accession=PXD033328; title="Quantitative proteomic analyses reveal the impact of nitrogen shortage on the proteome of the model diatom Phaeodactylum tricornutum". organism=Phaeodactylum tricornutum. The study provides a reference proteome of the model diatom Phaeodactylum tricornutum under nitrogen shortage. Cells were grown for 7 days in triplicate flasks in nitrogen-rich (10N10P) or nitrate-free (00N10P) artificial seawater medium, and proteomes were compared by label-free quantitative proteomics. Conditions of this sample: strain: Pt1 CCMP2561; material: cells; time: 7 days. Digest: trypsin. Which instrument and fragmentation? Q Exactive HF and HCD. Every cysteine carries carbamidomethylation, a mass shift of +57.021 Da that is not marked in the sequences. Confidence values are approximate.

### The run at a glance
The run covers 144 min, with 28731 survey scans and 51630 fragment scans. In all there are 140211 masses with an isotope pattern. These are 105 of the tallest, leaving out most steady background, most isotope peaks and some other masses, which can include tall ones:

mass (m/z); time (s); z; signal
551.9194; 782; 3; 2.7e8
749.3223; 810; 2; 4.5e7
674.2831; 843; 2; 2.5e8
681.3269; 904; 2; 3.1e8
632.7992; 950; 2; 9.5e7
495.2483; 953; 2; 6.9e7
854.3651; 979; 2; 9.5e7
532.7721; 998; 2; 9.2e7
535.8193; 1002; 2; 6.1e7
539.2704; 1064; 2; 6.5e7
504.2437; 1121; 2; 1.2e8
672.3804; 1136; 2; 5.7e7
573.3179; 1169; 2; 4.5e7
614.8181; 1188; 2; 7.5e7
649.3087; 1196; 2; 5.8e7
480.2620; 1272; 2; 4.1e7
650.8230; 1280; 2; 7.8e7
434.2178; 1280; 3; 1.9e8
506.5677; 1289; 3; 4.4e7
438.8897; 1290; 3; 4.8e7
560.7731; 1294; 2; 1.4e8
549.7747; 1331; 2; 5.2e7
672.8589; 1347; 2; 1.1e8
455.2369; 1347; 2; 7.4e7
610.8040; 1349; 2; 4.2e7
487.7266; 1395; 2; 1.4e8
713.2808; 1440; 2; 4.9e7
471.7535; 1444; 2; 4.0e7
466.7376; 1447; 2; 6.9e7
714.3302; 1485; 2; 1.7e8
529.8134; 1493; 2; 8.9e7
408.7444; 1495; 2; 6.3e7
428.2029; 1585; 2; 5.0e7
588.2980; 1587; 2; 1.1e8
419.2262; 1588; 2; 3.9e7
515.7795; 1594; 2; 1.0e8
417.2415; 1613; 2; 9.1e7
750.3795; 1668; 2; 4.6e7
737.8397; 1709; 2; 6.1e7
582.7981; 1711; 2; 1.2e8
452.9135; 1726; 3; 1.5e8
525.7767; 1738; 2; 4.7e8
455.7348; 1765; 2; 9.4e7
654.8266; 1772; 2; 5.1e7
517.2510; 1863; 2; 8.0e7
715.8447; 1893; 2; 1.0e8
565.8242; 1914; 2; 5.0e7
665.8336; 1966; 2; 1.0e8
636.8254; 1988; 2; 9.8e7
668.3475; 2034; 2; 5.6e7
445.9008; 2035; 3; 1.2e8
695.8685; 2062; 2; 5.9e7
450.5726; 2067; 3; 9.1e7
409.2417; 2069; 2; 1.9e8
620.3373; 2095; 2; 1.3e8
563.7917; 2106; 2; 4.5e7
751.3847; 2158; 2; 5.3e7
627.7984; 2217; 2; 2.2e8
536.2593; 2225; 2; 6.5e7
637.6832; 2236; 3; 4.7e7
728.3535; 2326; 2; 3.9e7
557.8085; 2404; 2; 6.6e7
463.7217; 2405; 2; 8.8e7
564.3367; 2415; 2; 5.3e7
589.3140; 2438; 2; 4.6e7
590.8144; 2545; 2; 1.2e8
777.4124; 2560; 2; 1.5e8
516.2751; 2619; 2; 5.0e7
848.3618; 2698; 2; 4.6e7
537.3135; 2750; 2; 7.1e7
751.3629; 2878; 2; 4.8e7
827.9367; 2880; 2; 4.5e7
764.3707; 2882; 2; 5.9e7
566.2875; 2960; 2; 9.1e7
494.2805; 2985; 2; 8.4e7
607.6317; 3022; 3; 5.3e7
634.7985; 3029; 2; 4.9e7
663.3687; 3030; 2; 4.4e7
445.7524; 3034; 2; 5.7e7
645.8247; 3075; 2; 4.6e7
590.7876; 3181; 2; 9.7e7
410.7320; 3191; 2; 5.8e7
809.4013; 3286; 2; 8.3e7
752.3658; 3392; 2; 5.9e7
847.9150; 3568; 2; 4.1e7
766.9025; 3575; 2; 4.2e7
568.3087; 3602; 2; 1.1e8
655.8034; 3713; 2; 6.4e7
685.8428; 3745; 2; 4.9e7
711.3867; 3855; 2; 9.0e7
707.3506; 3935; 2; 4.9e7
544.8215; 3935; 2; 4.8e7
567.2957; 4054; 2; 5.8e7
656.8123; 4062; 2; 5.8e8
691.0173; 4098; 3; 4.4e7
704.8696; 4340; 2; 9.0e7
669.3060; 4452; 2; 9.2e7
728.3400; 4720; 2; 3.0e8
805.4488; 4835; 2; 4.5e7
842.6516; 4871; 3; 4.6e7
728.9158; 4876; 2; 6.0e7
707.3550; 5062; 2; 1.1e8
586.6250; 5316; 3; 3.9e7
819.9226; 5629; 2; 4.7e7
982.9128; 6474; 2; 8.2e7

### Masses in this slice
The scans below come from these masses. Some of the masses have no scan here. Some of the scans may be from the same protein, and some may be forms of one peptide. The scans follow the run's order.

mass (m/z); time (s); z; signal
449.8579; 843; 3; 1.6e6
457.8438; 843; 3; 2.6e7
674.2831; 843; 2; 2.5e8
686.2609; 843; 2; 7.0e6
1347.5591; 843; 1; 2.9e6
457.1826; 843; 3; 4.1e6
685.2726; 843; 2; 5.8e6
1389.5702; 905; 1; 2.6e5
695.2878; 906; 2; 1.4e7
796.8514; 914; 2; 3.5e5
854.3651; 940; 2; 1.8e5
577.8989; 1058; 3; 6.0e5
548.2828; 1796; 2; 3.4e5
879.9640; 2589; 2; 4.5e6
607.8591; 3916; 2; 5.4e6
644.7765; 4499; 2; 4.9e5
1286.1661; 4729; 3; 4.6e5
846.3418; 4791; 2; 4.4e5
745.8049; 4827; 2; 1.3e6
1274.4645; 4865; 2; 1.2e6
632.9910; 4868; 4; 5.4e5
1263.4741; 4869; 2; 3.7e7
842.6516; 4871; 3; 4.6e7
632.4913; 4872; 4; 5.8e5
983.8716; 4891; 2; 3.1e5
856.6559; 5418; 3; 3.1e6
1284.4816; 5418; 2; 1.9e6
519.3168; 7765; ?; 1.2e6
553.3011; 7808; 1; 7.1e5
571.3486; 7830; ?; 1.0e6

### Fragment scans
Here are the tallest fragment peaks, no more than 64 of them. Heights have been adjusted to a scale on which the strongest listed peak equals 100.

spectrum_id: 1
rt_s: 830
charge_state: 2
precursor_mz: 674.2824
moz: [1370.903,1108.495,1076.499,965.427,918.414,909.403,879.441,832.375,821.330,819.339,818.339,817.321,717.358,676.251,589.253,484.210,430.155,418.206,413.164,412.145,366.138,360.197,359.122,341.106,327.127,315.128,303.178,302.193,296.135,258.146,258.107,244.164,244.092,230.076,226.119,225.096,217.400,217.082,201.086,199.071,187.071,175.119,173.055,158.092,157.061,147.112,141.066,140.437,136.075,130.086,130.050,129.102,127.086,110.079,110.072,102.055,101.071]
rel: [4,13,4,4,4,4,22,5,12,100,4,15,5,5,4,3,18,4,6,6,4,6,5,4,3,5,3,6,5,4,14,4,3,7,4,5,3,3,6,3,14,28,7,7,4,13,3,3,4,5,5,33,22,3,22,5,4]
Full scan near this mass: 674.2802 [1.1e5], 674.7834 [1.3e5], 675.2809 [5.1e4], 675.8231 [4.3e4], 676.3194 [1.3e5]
Peak labels: 175.119 y1, 418.206 y4, 819.339 y8, 918.414 y9, 173.055 b2, 230.076 b3, 359.122 b4, 430.155 b5, 158.092 y1-NH3, 341.106 b4-H2O, 412.145 b5-H2O, 244.092 internal GGE, 258.107 internal GEA, 315.128 internal GGEA, 102.055 imm(E)
Candidate: DGGEAVPGCSGGER
Chance of being right: 0.99
Source protein: Uncharacterized protein (PTTT1_LOCUS54990, A0A8J9SJN5)

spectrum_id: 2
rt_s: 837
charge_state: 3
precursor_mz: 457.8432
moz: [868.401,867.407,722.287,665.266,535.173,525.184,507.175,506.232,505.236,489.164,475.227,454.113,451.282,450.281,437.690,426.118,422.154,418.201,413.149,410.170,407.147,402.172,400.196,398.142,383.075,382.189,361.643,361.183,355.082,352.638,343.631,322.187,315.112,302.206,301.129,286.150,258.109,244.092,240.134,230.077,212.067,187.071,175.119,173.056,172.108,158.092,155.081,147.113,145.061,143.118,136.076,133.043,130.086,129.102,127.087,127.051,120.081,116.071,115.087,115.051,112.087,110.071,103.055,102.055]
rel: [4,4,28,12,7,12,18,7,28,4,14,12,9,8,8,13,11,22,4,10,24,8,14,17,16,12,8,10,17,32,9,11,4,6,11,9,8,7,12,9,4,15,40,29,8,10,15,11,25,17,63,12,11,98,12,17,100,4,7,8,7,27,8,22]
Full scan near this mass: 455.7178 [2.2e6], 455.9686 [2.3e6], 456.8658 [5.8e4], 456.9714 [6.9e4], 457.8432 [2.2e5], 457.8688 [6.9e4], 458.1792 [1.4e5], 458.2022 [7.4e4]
Relative to scan 1, the neutral mass is about 23.96 Da heavier. The peaks in common include scan 1's b2, b3, y1 and y4. Moved by the same mass: that scan's b4 to 383.075, b5 to 454.113.
Peak labels: 175.119 y1, 361.183 y3, 418.201 y4, 505.236 y5, 665.266 y6, 722.287 y7, 361.643 y7 2+, 410.170 y8 2+, 173.056 b2, 230.077 b3, 383.075 b4, 454.113 b5, 158.092 y1-NH3, 286.150 y2-H2O, 400.196 y4-H2O, 352.638 y7-H2O 2+, 212.067 b3-H2O, 535.173 b6-H2O, 145.061 a2, 355.082 a4, 426.118 a5, 244.092 internal GGE, 315.112 internal PGC, 102.055 imm(E), 112.087 imm(R-NH3), 133.043 imm(C(cam))
Candidate: DGGEAVPGCSGGER with an aluminium ion in place of three protons (+23.958 Da); the site is not settled
Chance of being right: 0.90
Source protein: Uncharacterized protein (PTTT1_LOCUS54990, A0A8J9SJN5)

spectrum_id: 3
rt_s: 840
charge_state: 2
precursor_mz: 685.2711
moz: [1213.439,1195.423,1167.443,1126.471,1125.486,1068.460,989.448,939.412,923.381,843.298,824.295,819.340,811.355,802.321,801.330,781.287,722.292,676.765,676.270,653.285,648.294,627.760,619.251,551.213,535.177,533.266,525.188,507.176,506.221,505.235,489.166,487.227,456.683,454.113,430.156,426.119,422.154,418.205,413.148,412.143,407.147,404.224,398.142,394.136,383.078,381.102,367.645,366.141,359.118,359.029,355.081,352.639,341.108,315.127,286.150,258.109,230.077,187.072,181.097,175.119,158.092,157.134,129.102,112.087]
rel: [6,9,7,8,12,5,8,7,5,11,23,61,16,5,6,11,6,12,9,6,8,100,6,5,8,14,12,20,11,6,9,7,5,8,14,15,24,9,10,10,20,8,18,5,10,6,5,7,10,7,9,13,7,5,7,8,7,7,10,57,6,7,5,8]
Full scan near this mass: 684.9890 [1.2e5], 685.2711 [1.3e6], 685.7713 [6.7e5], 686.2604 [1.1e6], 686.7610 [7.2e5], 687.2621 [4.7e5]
Compared with scan 1, the neutral mass is about 21.98 Da heavier. Recurring here: that scan's b3, y1, y4 and y8. Shifted by that mass: scan 1's b4 to 381.102.
Peak labels: 175.119 y1, 418.205 y4, 505.235 y5, 722.292 y7, 819.340 y8, 989.448 y10, 627.760 y13 2+, 230.077 b3, 381.102 b4, 551.213 b6, 1195.423 b13, 158.092 y1-NH3, 286.150 y2-H2O, 487.227 y5-H2O, 352.639 y7-H2O 2+, 801.330 y8-H2O, 802.321 y8-NH3, 619.251 y13-NH3 2+, 676.270 precursor-H2O 2+, 676.765 precursor-NH3 2+, 187.072 internal GE, 112.087 imm(R-NH3)
Candidate: DGGEAVPGCSGGER plus a sodium ion in place of a proton (+21.982 Da), site not determined
Chance of being right: 0.90
Source protein: Uncharacterized protein (PTTT1_LOCUS54990, A0A8J9SJN5)

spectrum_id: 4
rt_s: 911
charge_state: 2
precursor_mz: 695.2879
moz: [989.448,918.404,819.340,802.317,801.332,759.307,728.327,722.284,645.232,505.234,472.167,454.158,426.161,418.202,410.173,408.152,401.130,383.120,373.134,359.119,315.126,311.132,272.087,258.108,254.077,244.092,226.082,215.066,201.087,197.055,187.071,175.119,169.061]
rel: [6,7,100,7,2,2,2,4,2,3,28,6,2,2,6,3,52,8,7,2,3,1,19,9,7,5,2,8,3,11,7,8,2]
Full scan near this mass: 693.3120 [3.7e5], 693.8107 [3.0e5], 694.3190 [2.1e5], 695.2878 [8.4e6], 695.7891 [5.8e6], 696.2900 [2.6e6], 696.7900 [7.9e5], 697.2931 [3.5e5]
Against scan 1, the neutral mass is about 42.01 Da heavier. The peaks in common include that scan's y1, y4, y8 and y9. Shifted by that mass: that scan's b2 to 215.066, b3 to 272.087, b4 to 401.130, b5 to 472.167.
Peak labels: 175.119 y1, 418.202 y4, 505.234 y5, 722.284 y7, 819.340 y8, 410.173 y8 2+, 918.404 y9, 989.448 y10, 215.066 b2, 272.087 b3, 401.130 b4, 472.167 b5, 801.332 y8-H2O, 802.317 y8-NH3, 197.055 b2-H2O, 254.077 b3-H2O, 383.120 b4-H2O, 454.158 b5-H2O, 187.071 a2, 244.092 a3, 373.134 a4, 201.087 internal EA, 258.108 internal GEA
Candidate: (+42.01)-DGGEAVPGCSGGER
Chance of being right: 0.85
Other possibilities: other, 0.15
Source protein: Uncharacterized protein (PTTT1_LOCUS54990, A0A8J9SJN5)

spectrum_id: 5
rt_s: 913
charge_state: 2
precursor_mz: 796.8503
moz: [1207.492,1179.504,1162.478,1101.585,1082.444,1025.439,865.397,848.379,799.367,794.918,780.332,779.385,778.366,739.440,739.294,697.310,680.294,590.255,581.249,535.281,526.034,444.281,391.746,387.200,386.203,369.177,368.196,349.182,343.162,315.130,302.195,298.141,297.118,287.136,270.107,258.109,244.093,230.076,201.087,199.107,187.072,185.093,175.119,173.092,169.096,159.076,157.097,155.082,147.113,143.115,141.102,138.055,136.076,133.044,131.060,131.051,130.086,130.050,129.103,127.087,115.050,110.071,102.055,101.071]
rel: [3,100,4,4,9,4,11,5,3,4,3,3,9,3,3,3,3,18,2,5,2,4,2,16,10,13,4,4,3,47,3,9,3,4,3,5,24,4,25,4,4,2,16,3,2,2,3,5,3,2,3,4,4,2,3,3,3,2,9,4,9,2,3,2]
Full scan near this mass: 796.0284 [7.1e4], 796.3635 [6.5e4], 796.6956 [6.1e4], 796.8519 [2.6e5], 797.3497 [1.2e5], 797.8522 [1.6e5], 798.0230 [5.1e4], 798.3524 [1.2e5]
Peak labels: 175.119 y1, 349.182 y3, 535.281 y5, 778.366 y8, 865.397 y9, 1025.439 y10, 1082.444 y11, 1179.504 y12, 590.255 y12 2+, 115.050 b2, 244.093 b3, 315.130 b4, 848.379 y9-NH3, 1162.478 y12-NH3, 581.249 y12-H2O 2+, 297.118 b4-H2O, 287.136 a4, 127.087 internal PG-CO, 155.082 internal PG, 159.076 internal GE-CO, 173.092 internal EA-CO, 187.072 internal GE, 201.087 internal EA, 258.109 internal GEA, 102.055 imm(E), 133.044 imm(C(cam))
Candidate: GGEAVPGCSGGESVSSR
Chance of being right: 0.99
Source protein: a variant or close relative of Uncharacterized protein (PTTT1_LOCUS54990, A0A8J9SJN5)

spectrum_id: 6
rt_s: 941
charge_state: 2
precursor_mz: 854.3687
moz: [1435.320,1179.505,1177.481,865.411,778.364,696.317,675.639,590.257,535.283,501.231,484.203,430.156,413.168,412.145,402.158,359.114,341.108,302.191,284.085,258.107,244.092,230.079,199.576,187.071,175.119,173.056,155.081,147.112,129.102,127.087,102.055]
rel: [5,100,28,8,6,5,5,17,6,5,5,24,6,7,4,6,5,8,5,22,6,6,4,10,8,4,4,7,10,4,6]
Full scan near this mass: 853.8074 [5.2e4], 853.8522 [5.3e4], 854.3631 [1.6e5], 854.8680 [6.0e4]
Against scan 5, the neutral mass is about 115.04 Da heavier. Recurring here: scan 5's y1, y5, y8, y12 and y12 2+. Shifted by that mass: scan 5's b4 to 430.156 (b5 here).
Peak labels: 175.119 y1, 535.283 y5, 778.364 y8, 1179.505 y12, 590.257 y12 2+, 173.056 b2, 230.079 b3, 430.156 b5, 341.108 b4-H2O, 412.145 b5-H2O, 402.158 a5, 127.087 internal PG-CO, 155.081 internal PG, 187.071 internal GE, 244.092 internal GGE, 258.107 internal GEA, 102.055 imm(E)
Candidate: DGGEAVPGCSGGESVSSR
Chance of being right: 0.99
Source protein: a variant or close relative of Uncharacterized protein (PTTT1_LOCUS54990, A0A8J9SJN5)

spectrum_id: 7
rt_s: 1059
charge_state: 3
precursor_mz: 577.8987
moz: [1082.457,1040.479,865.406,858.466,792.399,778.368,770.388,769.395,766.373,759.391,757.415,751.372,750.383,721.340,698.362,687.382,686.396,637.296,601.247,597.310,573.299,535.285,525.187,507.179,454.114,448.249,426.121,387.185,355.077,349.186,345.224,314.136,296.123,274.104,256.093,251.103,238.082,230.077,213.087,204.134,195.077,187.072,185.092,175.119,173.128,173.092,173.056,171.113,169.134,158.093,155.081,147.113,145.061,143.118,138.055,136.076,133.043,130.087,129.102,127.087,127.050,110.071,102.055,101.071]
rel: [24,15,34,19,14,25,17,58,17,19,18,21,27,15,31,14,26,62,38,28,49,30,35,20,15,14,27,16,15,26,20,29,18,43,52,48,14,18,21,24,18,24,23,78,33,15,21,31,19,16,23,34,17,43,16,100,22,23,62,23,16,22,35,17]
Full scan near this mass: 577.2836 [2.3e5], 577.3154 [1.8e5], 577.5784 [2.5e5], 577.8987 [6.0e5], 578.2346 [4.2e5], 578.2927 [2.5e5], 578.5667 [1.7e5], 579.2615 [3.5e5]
Against scan 6, this peptide measures about 23.95 Da heavier. The peaks in common include scan 6's b2, b3, y1, y5 and y8. Moved by the same mass: that scan's b5 to 454.114.
Peak labels: 175.119 y1, 349.186 y3, 448.249 y4, 535.285 y5, 721.340 y7, 778.368 y8, 865.406 y9, 1082.457 y11, 173.056 b2, 230.077 b3, 454.114 b5, 158.093 y1-NH3, 145.061 a2, 426.121 a5, 102.055 imm(E), 133.043 imm(C(cam))
Candidate: DGGEAVPGCSGGESVSSR and an aluminium ion in place of three protons (+23.958 Da), position not fixed by the fragments
Chance of being right: 0.90
Source protein: a variant or close relative of Uncharacterized protein (PTTT1_LOCUS54990, A0A8J9SJN5)

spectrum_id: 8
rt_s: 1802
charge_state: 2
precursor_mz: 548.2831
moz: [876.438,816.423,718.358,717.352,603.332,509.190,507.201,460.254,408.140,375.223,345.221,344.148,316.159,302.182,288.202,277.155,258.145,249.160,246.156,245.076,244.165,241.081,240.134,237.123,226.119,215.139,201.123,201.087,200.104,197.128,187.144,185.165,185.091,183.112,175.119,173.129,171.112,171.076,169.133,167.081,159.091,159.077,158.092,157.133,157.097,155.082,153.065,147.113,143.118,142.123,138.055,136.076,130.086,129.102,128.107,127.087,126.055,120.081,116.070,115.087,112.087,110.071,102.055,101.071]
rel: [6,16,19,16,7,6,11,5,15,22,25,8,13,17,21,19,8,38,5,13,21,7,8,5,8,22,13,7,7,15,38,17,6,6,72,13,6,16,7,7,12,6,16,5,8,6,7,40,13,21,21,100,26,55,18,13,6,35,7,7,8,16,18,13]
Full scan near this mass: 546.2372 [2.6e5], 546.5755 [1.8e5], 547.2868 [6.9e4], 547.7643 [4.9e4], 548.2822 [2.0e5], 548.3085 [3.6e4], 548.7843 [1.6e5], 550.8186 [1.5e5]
Peak labels: 147.113 y1, 375.223 y3, 603.332 y5, 718.358 y6, 215.139 b2, 129.102 y1-H2O, 130.086 y1-NH3, 258.145 y2-H2O, 197.128 b2-H2O, 187.144 a2, 408.140 internal YDE, 509.190 internal TYDE, 102.055 imm(E), 136.076 imm(Y)
Candidate: ITYDEVVEK
Chance of being right: 0.99
Source protein: 5'-3' exonuclease domain-containing protein (PTTT1_LOCUS648, A0A8J9SLR6)

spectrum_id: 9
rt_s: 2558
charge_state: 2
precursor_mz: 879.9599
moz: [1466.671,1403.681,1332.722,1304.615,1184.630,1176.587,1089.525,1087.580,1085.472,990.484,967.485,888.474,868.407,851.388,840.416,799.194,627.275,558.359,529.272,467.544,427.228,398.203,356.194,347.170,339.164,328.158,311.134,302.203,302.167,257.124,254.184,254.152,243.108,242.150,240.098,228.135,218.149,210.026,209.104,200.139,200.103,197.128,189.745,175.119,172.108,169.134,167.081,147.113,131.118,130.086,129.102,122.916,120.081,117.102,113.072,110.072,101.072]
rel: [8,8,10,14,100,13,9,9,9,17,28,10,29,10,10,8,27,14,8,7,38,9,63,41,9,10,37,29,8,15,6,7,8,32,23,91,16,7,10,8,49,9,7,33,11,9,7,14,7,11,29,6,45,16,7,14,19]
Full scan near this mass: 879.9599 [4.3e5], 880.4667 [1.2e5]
Peak labels: nothing assigned
Candidate: no reliable match
Some peaks fit a peptide that may have been co-isolated: VQQAFPGAATNDQLVAK, 2+, precursor 879.46. Ions: 147.113 y1, 218.149 y2, 228.135 b2, 356.194 b3, 427.228 b4, 558.359 y5, 888.474 y8, 1087.580 y11, 1184.630 y12

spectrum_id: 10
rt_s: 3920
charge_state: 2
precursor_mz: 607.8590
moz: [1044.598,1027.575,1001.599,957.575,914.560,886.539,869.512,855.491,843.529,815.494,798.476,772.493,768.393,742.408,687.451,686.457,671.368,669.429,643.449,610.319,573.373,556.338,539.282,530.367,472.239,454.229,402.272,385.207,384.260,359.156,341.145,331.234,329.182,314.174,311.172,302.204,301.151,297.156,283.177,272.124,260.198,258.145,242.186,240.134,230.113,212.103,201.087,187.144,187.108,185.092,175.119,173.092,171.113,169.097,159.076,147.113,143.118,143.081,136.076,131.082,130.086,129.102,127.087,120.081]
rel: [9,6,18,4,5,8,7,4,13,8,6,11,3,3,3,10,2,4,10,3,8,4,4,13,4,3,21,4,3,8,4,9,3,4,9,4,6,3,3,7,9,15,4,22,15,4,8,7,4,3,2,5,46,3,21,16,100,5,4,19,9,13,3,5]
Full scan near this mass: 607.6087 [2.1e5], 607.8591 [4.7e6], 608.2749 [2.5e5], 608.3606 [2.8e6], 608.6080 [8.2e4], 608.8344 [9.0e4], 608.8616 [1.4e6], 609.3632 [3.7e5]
Peak labels: 175.119 y1, 573.373 y5, 686.457 y6, 815.494 y7, 886.539 y8, 329.182 b3, 556.338 y5-NH3, 669.429 y6-NH3, 798.476 y7-NH3, 869.512 y8-NH3, 311.172 b3-H2O
Candidate: KAEAELTLALR
Chance of being right: 0.80
Other possibilities: KEAAELTLALR, 0.10
Source protein: Uncharacterized protein (PTTT1_LOCUS46388, A0A8J9TE11), if the peptide is right

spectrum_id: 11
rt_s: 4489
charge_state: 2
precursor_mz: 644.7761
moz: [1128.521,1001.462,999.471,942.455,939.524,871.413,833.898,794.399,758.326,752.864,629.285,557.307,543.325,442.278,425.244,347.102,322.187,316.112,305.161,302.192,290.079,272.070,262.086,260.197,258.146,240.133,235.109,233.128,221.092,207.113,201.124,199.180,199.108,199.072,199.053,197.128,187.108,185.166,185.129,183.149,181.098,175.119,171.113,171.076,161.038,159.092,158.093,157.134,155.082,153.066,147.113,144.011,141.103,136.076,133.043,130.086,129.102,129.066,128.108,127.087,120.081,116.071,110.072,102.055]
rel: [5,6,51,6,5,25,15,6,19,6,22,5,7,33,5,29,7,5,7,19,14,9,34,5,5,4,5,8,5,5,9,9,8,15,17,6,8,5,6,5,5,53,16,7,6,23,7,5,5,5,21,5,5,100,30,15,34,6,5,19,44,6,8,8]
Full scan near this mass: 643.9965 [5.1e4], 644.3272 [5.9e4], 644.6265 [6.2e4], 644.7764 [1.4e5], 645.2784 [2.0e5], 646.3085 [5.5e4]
Peak labels: 175.119 y1, 322.187 y2, 629.285 y4, 758.326 y5, 871.413 y6, 942.455 y7, 999.471 y8, 1128.521 y9, 290.079 b2, 347.102 b3, 158.093 y1-NH3, 305.161 y2-NH3, 272.070 b2-H2O, 133.043 a1, 262.086 a2, 129.066 internal GA, 157.134 internal AL-CO, 185.129 internal AL, 102.055 imm(E), 120.081 imm(F)
Candidate: CEGALECFFR
Chance of being right: 0.99
Source protein: Uncharacterized protein (PTTT1_LOCUS54990, A0A8J9SJN5)

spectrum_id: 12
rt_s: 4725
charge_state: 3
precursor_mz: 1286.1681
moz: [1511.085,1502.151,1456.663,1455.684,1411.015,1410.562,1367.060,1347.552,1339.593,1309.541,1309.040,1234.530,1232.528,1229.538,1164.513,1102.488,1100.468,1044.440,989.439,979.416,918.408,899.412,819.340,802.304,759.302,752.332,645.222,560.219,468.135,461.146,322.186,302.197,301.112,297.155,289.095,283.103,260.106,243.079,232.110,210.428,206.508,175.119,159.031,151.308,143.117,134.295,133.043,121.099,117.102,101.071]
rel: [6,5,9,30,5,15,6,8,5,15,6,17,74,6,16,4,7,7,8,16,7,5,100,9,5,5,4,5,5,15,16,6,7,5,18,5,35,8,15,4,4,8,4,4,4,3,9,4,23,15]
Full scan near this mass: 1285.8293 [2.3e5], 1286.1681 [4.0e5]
Peak labels: 175.119 y1, 819.340 y8, 918.408 y9, 989.439 y10, 1232.528 y13, 1347.552 y14, 752.332 y15 2+, 899.412 y17 2+, 979.416 y18 2+, 1100.468 y20 2+, 1164.513 y22 2+, 1309.040 y24 2+, 260.106 b2, 560.219 b5, 802.304 y8-NH3, 232.110 a2, 289.095 internal CQ, 301.112 internal QGD, 461.146 internal CQGD, 101.071 imm(Q), 133.043 imm(C(cam)), 1309.541 y24 2+ iso1
Candidate: VCQGDCDSNSDCEGALECFFRDGGEAVPGCSGGER isolated at M+2
Chance of being right: 0.75
Other possibilities: VCQGDCDSN(+0.98)SDCEGALECFFRDGGEAVPGCSGGER isolated at M+1, 0.10
Source protein: Uncharacterized protein (PTTT1_LOCUS54990, A0A8J9SJN5)

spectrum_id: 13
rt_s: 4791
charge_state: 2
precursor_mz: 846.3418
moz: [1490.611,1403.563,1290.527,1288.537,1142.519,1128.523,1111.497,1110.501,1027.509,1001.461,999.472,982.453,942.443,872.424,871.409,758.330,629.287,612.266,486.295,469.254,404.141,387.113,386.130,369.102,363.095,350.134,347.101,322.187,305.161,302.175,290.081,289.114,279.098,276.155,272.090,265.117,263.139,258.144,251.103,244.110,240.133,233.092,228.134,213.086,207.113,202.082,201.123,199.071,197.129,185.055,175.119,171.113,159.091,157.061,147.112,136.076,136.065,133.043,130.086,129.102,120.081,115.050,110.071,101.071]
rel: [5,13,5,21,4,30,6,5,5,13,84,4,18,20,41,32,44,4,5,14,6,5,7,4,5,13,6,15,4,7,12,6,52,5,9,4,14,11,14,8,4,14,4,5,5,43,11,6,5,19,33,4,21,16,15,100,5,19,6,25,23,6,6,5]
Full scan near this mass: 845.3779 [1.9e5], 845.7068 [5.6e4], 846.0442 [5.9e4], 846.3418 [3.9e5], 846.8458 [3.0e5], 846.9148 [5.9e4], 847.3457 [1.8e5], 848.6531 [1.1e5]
Against scan 11, this peptide measures about 403.13 Da heavier. Recurring here: that scan's y1, y2, y4, y5, y6, y7, y8 and y9.
Peak labels: 175.119 y1, 322.187 y2, 469.254 y3, 629.287 y4, 758.330 y5, 871.409 y6, 942.443 y7, 999.472 y8, 1128.523 y9, 1288.537 y10, 1403.563 y11, 1490.611 y12, 202.082 b2, 289.114 b3, 404.141 b4, 305.161 y2-NH3, 612.266 y4-NH3, 982.453 y8-NH3, 1110.501 y9-H2O, 1111.497 y9-NH3, 185.055 b2-NH3, 272.090 b3-NH3, 386.130 b4-H2O, 387.113 b4-NH3, 290.081 internal CE, 347.101 internal CEG, 363.095 internal SDC, 120.081 imm(F), 133.043 imm(C(cam))
Candidate: SNSDCEGALECFFR
Chance of being right: 0.99
Source protein: Uncharacterized protein (PTTT1_LOCUS54990, A0A8J9SJN5)

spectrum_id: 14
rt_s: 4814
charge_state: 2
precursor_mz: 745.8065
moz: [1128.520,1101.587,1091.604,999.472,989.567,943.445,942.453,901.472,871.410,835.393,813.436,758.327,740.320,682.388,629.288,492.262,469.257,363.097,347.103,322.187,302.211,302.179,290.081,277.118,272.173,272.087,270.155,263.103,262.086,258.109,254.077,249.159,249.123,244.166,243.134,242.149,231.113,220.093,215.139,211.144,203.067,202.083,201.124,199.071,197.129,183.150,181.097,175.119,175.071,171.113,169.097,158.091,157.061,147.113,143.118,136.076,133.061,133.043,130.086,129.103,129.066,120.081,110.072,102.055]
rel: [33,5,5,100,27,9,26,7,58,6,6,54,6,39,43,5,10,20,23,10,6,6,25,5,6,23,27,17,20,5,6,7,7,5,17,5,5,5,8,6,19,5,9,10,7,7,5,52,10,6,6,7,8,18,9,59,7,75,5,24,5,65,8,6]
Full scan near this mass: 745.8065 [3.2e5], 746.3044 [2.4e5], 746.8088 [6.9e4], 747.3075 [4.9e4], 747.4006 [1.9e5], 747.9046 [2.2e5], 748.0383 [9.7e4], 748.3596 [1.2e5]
Against scan 13, the neutral mass is about 201.07 Da lighter. The peaks in common include scan 13's y2, y3, y4, y5, y6, y7, y8 and y9. Shifted by that mass: that scan's b4 to 203.067 (b2 here).
Peak labels: 175.119 y1, 322.187 y2, 469.257 y3, 629.288 y4, 758.327 y5, 871.410 y6, 942.453 y7, 999.472 y8, 1128.520 y9, 203.067 b2, 363.097 b3, 158.091 y1-NH3, 740.320 y5-H2O, 175.071 a2, 129.066 internal GA, 215.139 internal LE-CO, 242.149 internal GAL, 243.134 internal LE, 258.109 internal EGA, 262.086 internal CE-CO, 290.081 internal CE, 347.103 internal CEG, 102.055 imm(E), 120.081 imm(F), 133.043 imm(C(cam))
Candidate: SDCEGALECFFR
Chance of being right: 0.99
Source protein: Uncharacterized protein (PTTT1_LOCUS54990, A0A8J9SJN5)

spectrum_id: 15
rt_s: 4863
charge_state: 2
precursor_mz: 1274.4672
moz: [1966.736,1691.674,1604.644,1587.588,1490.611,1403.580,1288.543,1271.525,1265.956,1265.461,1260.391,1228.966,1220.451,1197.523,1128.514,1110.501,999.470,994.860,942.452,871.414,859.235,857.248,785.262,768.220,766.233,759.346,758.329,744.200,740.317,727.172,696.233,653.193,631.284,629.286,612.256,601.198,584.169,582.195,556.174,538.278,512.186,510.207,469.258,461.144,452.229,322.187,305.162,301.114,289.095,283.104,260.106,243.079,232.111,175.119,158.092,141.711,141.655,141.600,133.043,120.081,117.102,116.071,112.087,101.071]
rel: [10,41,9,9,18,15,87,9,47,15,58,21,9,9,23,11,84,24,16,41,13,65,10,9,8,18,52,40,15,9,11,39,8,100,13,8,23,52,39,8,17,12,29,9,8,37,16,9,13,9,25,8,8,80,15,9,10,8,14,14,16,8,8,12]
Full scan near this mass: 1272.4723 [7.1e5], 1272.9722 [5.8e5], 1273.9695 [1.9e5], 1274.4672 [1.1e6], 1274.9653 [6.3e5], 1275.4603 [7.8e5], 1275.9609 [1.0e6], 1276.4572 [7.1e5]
Relative to scan 13, the neutral mass is about 856.25 Da heavier. Shared peaks include scan 13's y5, y6, y7, y8, y9, y10, y11 and y12. Moved by the same mass: scan 13's b4 to 1260.391 (b11 here).
Peak labels: 175.119 y1, 322.187 y2, 469.258 y3, 629.286 y4, 758.329 y5, 871.414 y6, 942.452 y7, 999.470 y8, 1128.514 y9, 1288.543 y10, 1403.580 y11, 1490.611 y12, 1604.644 y13, 1691.674 y14, 1966.736 y16, 260.106 b2, 582.195 b5, 857.248 b7, 1260.391 b11, 158.092 y1-NH3, 305.162 y2-NH3, 452.229 y3-NH3, 612.256 y4-NH3, 740.317 y5-H2O, 1110.501 y9-H2O, 1271.525 y10-NH3, 232.111 a2, 1265.461 precursor-H2O 2+, 1265.956 precursor-NH3 2+, 289.095 internal CQ, 101.071 imm(Q), 112.087 imm(R-NH3), 120.081 imm(F), 133.043 imm(C(cam))
Candidate: VCQGDCDSNSDCEGALECFFR plus a sodium ion in place of a proton (+21.982 Da), site not determined
Chance of being right: 0.90
Source protein: Uncharacterized protein (PTTT1_LOCUS54990, A0A8J9SJN5)

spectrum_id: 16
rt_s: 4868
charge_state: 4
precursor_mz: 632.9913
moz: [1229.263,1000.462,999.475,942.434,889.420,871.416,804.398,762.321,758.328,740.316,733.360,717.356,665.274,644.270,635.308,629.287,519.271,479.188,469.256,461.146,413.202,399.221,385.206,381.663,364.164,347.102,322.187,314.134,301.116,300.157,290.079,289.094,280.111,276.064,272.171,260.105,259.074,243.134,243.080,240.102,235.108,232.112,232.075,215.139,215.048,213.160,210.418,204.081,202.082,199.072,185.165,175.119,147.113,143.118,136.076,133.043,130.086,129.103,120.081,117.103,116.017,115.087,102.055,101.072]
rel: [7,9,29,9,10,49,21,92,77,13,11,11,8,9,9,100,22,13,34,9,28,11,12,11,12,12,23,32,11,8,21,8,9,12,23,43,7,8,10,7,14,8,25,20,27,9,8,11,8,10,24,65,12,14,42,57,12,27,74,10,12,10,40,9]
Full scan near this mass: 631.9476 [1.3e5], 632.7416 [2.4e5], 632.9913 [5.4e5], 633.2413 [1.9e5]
Peak labels: 175.119 y1, 322.187 y2, 469.256 y3, 629.287 y4, 758.328 y5, 871.416 y6, 999.475 y8, 260.105 b2, 740.316 y5-H2O, 232.112 a2, 301.116 internal QGD, 347.102 internal CEG, 461.146 internal CQGD, 101.072 imm(Q), 102.055 imm(E), 120.081 imm(F), 133.043 imm(C(cam))
Candidate: VCQGDCDSNSDCEGALECFFR isolated at M+3
Chance of being right: 0.70
Other possibilities: VCQGDCDSN(+0.98)SDCEGALECFFR isolated at M+2, 0.15; other, 0.15
Source protein: Uncharacterized protein (PTTT1_LOCUS54990, A0A8J9SJN5)

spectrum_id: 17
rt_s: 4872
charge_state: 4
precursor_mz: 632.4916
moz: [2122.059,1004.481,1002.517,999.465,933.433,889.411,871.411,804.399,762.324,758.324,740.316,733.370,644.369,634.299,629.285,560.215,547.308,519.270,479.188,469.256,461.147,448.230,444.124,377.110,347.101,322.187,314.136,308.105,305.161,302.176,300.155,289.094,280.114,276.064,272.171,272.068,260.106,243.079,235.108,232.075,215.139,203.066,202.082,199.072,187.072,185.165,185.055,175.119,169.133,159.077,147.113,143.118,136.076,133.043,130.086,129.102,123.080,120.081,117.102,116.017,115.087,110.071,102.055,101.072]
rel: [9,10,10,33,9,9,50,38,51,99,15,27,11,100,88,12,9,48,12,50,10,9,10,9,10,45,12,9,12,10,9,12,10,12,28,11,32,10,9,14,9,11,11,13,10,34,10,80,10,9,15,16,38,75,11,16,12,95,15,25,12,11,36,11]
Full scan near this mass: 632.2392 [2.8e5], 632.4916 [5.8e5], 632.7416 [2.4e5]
Peak labels: 175.119 y1, 322.187 y2, 469.256 y3, 629.285 y4, 758.324 y5, 871.411 y6, 999.465 y8, 260.106 b2, 560.215 b5, 305.161 y2-NH3, 740.316 y5-H2O, 347.101 internal CEG, 461.147 internal CQGD, 101.072 imm(Q), 102.055 imm(E), 120.081 imm(F), 133.043 imm(C(cam))
Candidate: VCQGDCDSNSDCEGALECFFR isolated at M+1
Chance of being right: 0.90
Source protein: Uncharacterized protein (PTTT1_LOCUS54990, A0A8J9SJN5)

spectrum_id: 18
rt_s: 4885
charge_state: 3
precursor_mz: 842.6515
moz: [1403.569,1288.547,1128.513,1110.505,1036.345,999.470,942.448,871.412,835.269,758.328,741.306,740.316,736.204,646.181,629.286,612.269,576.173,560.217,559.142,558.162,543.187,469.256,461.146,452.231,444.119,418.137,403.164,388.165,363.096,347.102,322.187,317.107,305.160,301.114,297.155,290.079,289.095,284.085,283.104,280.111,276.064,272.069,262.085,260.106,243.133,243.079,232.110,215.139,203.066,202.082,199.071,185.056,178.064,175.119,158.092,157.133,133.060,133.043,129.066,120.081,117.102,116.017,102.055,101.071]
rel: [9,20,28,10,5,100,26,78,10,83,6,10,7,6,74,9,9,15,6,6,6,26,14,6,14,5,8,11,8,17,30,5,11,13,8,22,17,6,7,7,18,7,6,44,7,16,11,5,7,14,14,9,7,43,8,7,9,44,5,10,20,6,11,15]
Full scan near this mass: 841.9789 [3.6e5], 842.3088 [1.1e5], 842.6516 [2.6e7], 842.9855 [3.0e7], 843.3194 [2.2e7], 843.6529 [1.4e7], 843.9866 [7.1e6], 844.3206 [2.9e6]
Relative to scan 15, this peptide measures about 21.99 Da lighter. Shared peaks include scan 15's y4, y5, y6, y7, y8, y9, y10 and y11. Shifted by that mass: that scan's b5 to 560.217, b7 to 835.269.
Peak labels: 175.119 y1, 322.187 y2, 469.256 y3, 629.286 y4, 758.328 y5, 871.412 y6, 942.448 y7, 999.470 y8, 1128.513 y9, 1288.547 y10, 1403.569 y11, 260.106 b2, 388.165 b3, 560.217 b5, 835.269 b7, 1036.345 b9, 158.092 y1-NH3, 305.160 y2-NH3, 452.231 y3-NH3, 740.316 y5-H2O, 741.306 y5-NH3, 1110.505 y9-H2O, 543.187 b5-NH3, 232.110 a2, 129.066 internal GA, 185.056 internal DS-H2O, 202.082 internal SN, 203.066 internal DS, 215.139 internal LE-CO, 243.133 internal LE, 262.085 internal CE-CO, 272.069 internal CE-H2O, 276.064 internal DC, 289.095 internal CQ, 290.079 internal CE, 301.114 internal QGD, 317.107 internal DSN, 347.102 internal CEG, 363.096 internal CDS, 403.164 internal LEC, 418.137 internal CEGA, 461.146 internal CQGD, 101.071 imm(Q), 102.055 imm(E), 120.081 imm(F), 133.043 imm(C(cam))
Candidate: VCQGDCDSNSDCEGALECFFR
Chance of being right: 0.99
Source protein: Uncharacterized protein (PTTT1_LOCUS54990, A0A8J9SJN5)

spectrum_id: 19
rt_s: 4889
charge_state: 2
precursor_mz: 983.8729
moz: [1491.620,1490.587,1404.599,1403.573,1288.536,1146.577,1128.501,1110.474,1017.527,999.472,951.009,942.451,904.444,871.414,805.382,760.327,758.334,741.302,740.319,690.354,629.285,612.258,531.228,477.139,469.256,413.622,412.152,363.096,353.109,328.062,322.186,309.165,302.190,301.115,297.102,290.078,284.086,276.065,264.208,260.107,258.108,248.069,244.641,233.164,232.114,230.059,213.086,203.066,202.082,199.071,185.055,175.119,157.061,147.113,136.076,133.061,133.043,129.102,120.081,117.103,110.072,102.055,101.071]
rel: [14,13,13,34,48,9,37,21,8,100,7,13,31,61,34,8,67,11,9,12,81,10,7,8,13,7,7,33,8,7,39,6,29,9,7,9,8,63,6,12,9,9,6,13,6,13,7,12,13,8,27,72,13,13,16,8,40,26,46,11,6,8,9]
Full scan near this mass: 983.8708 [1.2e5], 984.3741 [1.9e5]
Relative to scan 13, this peptide measures about 275.06 Da heavier. Shared peaks include that scan's y5, y6, y7, y8, y9, y10, y11 and y12. Moved by the same mass: scan 13's b2 to 477.139 (b4 here).
Peak labels: 175.119 y1, 322.186 y2, 469.256 y3, 629.285 y4, 758.334 y5, 871.414 y6, 942.451 y7, 999.472 y8, 1128.501 y9, 1288.536 y10, 1403.573 y11, 1490.587 y12, 276.065 b2, 363.096 b3, 477.139 b4, 612.258 y4-NH3, 740.319 y5-H2O, 741.302 y5-NH3, 133.043 a1, 248.069 a2, 185.055 internal DS-H2O, 202.082 internal SN, 203.066 internal DS, 258.108 internal EGA, 290.078 internal CE, 102.055 imm(E), 120.081 imm(F)
Candidate: CDSNSDCEGALECFFR
Chance of being right: 0.99
Source protein: Uncharacterized protein (PTTT1_LOCUS54990, A0A8J9SJN5)

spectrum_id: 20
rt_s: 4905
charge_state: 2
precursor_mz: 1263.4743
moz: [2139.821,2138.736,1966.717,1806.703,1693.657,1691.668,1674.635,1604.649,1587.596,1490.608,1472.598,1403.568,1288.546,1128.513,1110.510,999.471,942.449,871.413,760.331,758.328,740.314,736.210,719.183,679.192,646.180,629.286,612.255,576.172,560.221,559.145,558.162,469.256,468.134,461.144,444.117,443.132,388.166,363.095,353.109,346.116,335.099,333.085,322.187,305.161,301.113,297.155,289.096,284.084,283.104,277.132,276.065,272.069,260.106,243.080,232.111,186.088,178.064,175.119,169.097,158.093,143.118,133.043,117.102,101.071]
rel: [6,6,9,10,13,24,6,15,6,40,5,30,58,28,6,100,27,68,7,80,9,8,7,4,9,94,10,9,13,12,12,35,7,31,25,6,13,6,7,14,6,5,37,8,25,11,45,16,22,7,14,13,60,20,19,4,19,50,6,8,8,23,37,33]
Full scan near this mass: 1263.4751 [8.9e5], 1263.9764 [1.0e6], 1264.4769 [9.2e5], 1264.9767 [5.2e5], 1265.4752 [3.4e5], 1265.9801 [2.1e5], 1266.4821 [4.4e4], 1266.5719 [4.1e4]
The same neutral mass as scan 18, at another charge and at about the same time. The peaks in common include scan 18's y4, y5, y6, y7, y8, y9, y10 and y11.
Peak labels: 175.119 y1, 322.187 y2, 469.256 y3, 629.286 y4, 758.328 y5, 871.413 y6, 942.449 y7, 999.471 y8, 1128.513 y9, 1288.546 y10, 1403.568 y11, 1490.608 y12, 1604.649 y13, 1691.668 y14, 1806.703 y15, 260.106 b2, 388.166 b3, 158.093 y1-NH3, 305.161 y2-NH3, 612.255 y4-NH3, 740.314 y5-H2O, 1110.510 y9-H2O, 1472.598 y12-H2O, 232.111 a2, 186.088 internal QG, 276.065 internal DC, 289.096 internal CQ, 301.113 internal QGD, 333.085 internal GDC, 346.116 internal CQG, 363.095 internal CDS, 461.144 internal CQGD, 101.071 imm(Q), 133.043 imm(C(cam))
Candidate: VCQGDCDSNSDCEGALECFFR
Chance of being right: 0.99
Source protein: Uncharacterized protein (PTTT1_LOCUS54990, A0A8J9SJN5)

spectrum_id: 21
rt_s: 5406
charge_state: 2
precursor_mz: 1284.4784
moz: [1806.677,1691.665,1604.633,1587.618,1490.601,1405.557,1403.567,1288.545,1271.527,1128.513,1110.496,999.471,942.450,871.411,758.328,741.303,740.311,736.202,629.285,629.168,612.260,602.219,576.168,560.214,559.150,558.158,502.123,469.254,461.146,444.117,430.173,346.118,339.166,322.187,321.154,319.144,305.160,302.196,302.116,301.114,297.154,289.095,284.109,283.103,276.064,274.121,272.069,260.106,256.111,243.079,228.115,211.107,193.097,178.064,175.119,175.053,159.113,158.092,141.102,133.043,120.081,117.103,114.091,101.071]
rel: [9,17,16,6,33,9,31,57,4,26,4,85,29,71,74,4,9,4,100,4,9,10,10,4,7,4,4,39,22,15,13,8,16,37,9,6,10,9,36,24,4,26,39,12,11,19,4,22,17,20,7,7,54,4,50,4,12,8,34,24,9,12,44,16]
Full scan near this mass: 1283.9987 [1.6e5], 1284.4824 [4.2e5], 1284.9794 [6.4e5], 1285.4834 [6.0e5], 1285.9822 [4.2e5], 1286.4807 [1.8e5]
Against scan 20, the neutral mass is about 42.01 Da heavier. The peaks in common include that scan's y7, y8, y9, y10, y11, y12, y13 and y14. Shifted by that mass: scan 20's b2 to 302.116, b3 to 430.173.
Peak labels: 175.119 y1, 322.187 y2, 469.254 y3, 629.285 y4, 758.328 y5, 871.411 y6, 942.450 y7, 999.471 y8, 1128.513 y9, 1288.545 y10, 1403.567 y11, 1490.601 y12, 1604.633 y13, 1691.665 y14, 302.116 b2, 430.173 b3, 602.219 b5, 158.092 y1-NH3, 305.160 y2-NH3, 612.260 y4-NH3, 740.311 y5-H2O, 741.303 y5-NH3, 1110.496 y9-H2O, 1271.527 y10-NH3, 1587.618 y13-NH3, 284.109 b2-H2O, 114.091 a1, 274.121 a2, 276.064 internal DC, 289.095 internal CQ, 301.114 internal QGD, 346.118 internal CQG, 461.146 internal CQGD, 101.071 imm(Q), 120.081 imm(F), 133.043 imm(C(cam))
Candidate: (+42.01)-VCQGDCDSNSDCEGALECFFR
Chance of being right: 0.85
Other possibilities: other, 0.15
Source protein: Uncharacterized protein (PTTT1_LOCUS54990, A0A8J9SJN5)

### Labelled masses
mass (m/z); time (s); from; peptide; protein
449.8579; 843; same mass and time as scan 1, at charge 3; DGGEAVPGCSGGER; Uncharacterized protein (A0A8J9SJN5)
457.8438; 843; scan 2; DGGEAVPGCSGGER plus an aluminium ion in place of three protons (+23.958 Da), site not determined; Uncharacterized protein (A0A8J9SJN5)
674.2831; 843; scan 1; DGGEAVPGCSGGER; Uncharacterized protein (A0A8J9SJN5)
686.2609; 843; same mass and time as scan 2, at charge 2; DGGEAVPGCSGGER plus an aluminium ion in place of three protons (+23.958 Da), site not determined; Uncharacterized protein (A0A8J9SJN5)
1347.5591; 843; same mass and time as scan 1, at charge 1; DGGEAVPGCSGGER; Uncharacterized protein (A0A8J9SJN5)
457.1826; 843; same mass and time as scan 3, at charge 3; DGGEAVPGCSGGER + a sodium ion in place of a proton (+21.982 Da) (site open); Uncharacterized protein (A0A8J9SJN5)
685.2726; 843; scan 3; DGGEAVPGCSGGER with a sodium ion in place of a proton (+21.982 Da); the site is not settled; Uncharacterized protein (A0A8J9SJN5)
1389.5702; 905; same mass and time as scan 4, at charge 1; (+42.01)-DGGEAVPGCSGGER; Uncharacterized protein (A0A8J9SJN5)
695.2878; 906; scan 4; (+42.01)-DGGEAVPGCSGGER; Uncharacterized protein (A0A8J9SJN5)
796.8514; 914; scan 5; GGEAVPGCSGGESVSSR; a variant or close relative of Uncharacterized protein (A0A8J9SJN5)
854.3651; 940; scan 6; DGGEAVPGCSGGESVSSR; a variant or close relative of Uncharacterized protein (A0A8J9SJN5)
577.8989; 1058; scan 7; DGGEAVPGCSGGESVSSR plus an aluminium ion in place of three protons (+23.958 Da), site not determined; a variant or close relative of Uncharacterized protein (A0A8J9SJN5)
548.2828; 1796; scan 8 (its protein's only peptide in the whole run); ITYDEVVEK; 5'-3' exonuclease domain-containing protein (A0A8J9SLR6) (rests on one peptide)
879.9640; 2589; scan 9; unknown; -
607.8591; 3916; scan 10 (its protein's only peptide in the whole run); KAEAELTLALR (uncertain); Uncharacterized protein (A0A8J9TE11), if the peptide is right (rests on one peptide)
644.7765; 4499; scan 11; CEGALECFFR; Uncharacterized protein (A0A8J9SJN5)
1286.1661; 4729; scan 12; VCQGDCDSNSDCEGALECFFRDGGEAVPGCSGGER isolated at M+2 (uncertain); Uncharacterized protein (A0A8J9SJN5)
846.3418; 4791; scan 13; SNSDCEGALECFFR; Uncharacterized protein (A0A8J9SJN5)
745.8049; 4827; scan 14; SDCEGALECFFR; Uncharacterized protein (A0A8J9SJN5)
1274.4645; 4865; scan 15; VCQGDCDSNSDCEGALECFFR + a sodium ion in place of a proton (+21.982 Da) (site open); Uncharacterized protein (A0A8J9SJN5)
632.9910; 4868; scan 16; VCQGDCDSNSDCEGALECFFR isolated at M+3 (uncertain); Uncharacterized protein (A0A8J9SJN5)
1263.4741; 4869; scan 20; VCQGDCDSNSDCEGALECFFR; Uncharacterized protein (A0A8J9SJN5)
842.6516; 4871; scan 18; VCQGDCDSNSDCEGALECFFR; Uncharacterized protein (A0A8J9SJN5)
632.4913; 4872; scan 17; VCQGDCDSNSDCEGALECFFR isolated at M+1; Uncharacterized protein (A0A8J9SJN5)
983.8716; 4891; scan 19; CDSNSDCEGALECFFR; Uncharacterized protein (A0A8J9SJN5)
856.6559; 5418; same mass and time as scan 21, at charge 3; (+42.01)-VCQGDCDSNSDCEGALECFFR; Uncharacterized protein (A0A8J9SJN5)
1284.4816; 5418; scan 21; (+42.01)-VCQGDCDSNSDCEGALECFFR; Uncharacterized protein (A0A8J9SJN5)
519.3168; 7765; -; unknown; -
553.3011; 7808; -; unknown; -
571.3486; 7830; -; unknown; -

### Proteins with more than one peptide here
- Scans 1, 2, 3, 4, 5, 6, 7, 11, 12, 13, 14, 15, 16, 17, 18, 19, 20 and 21: 9 peptides of Uncharacterized protein (PTTT1_LOCUS54990, A0A8J9SJN5) or of its close relatives.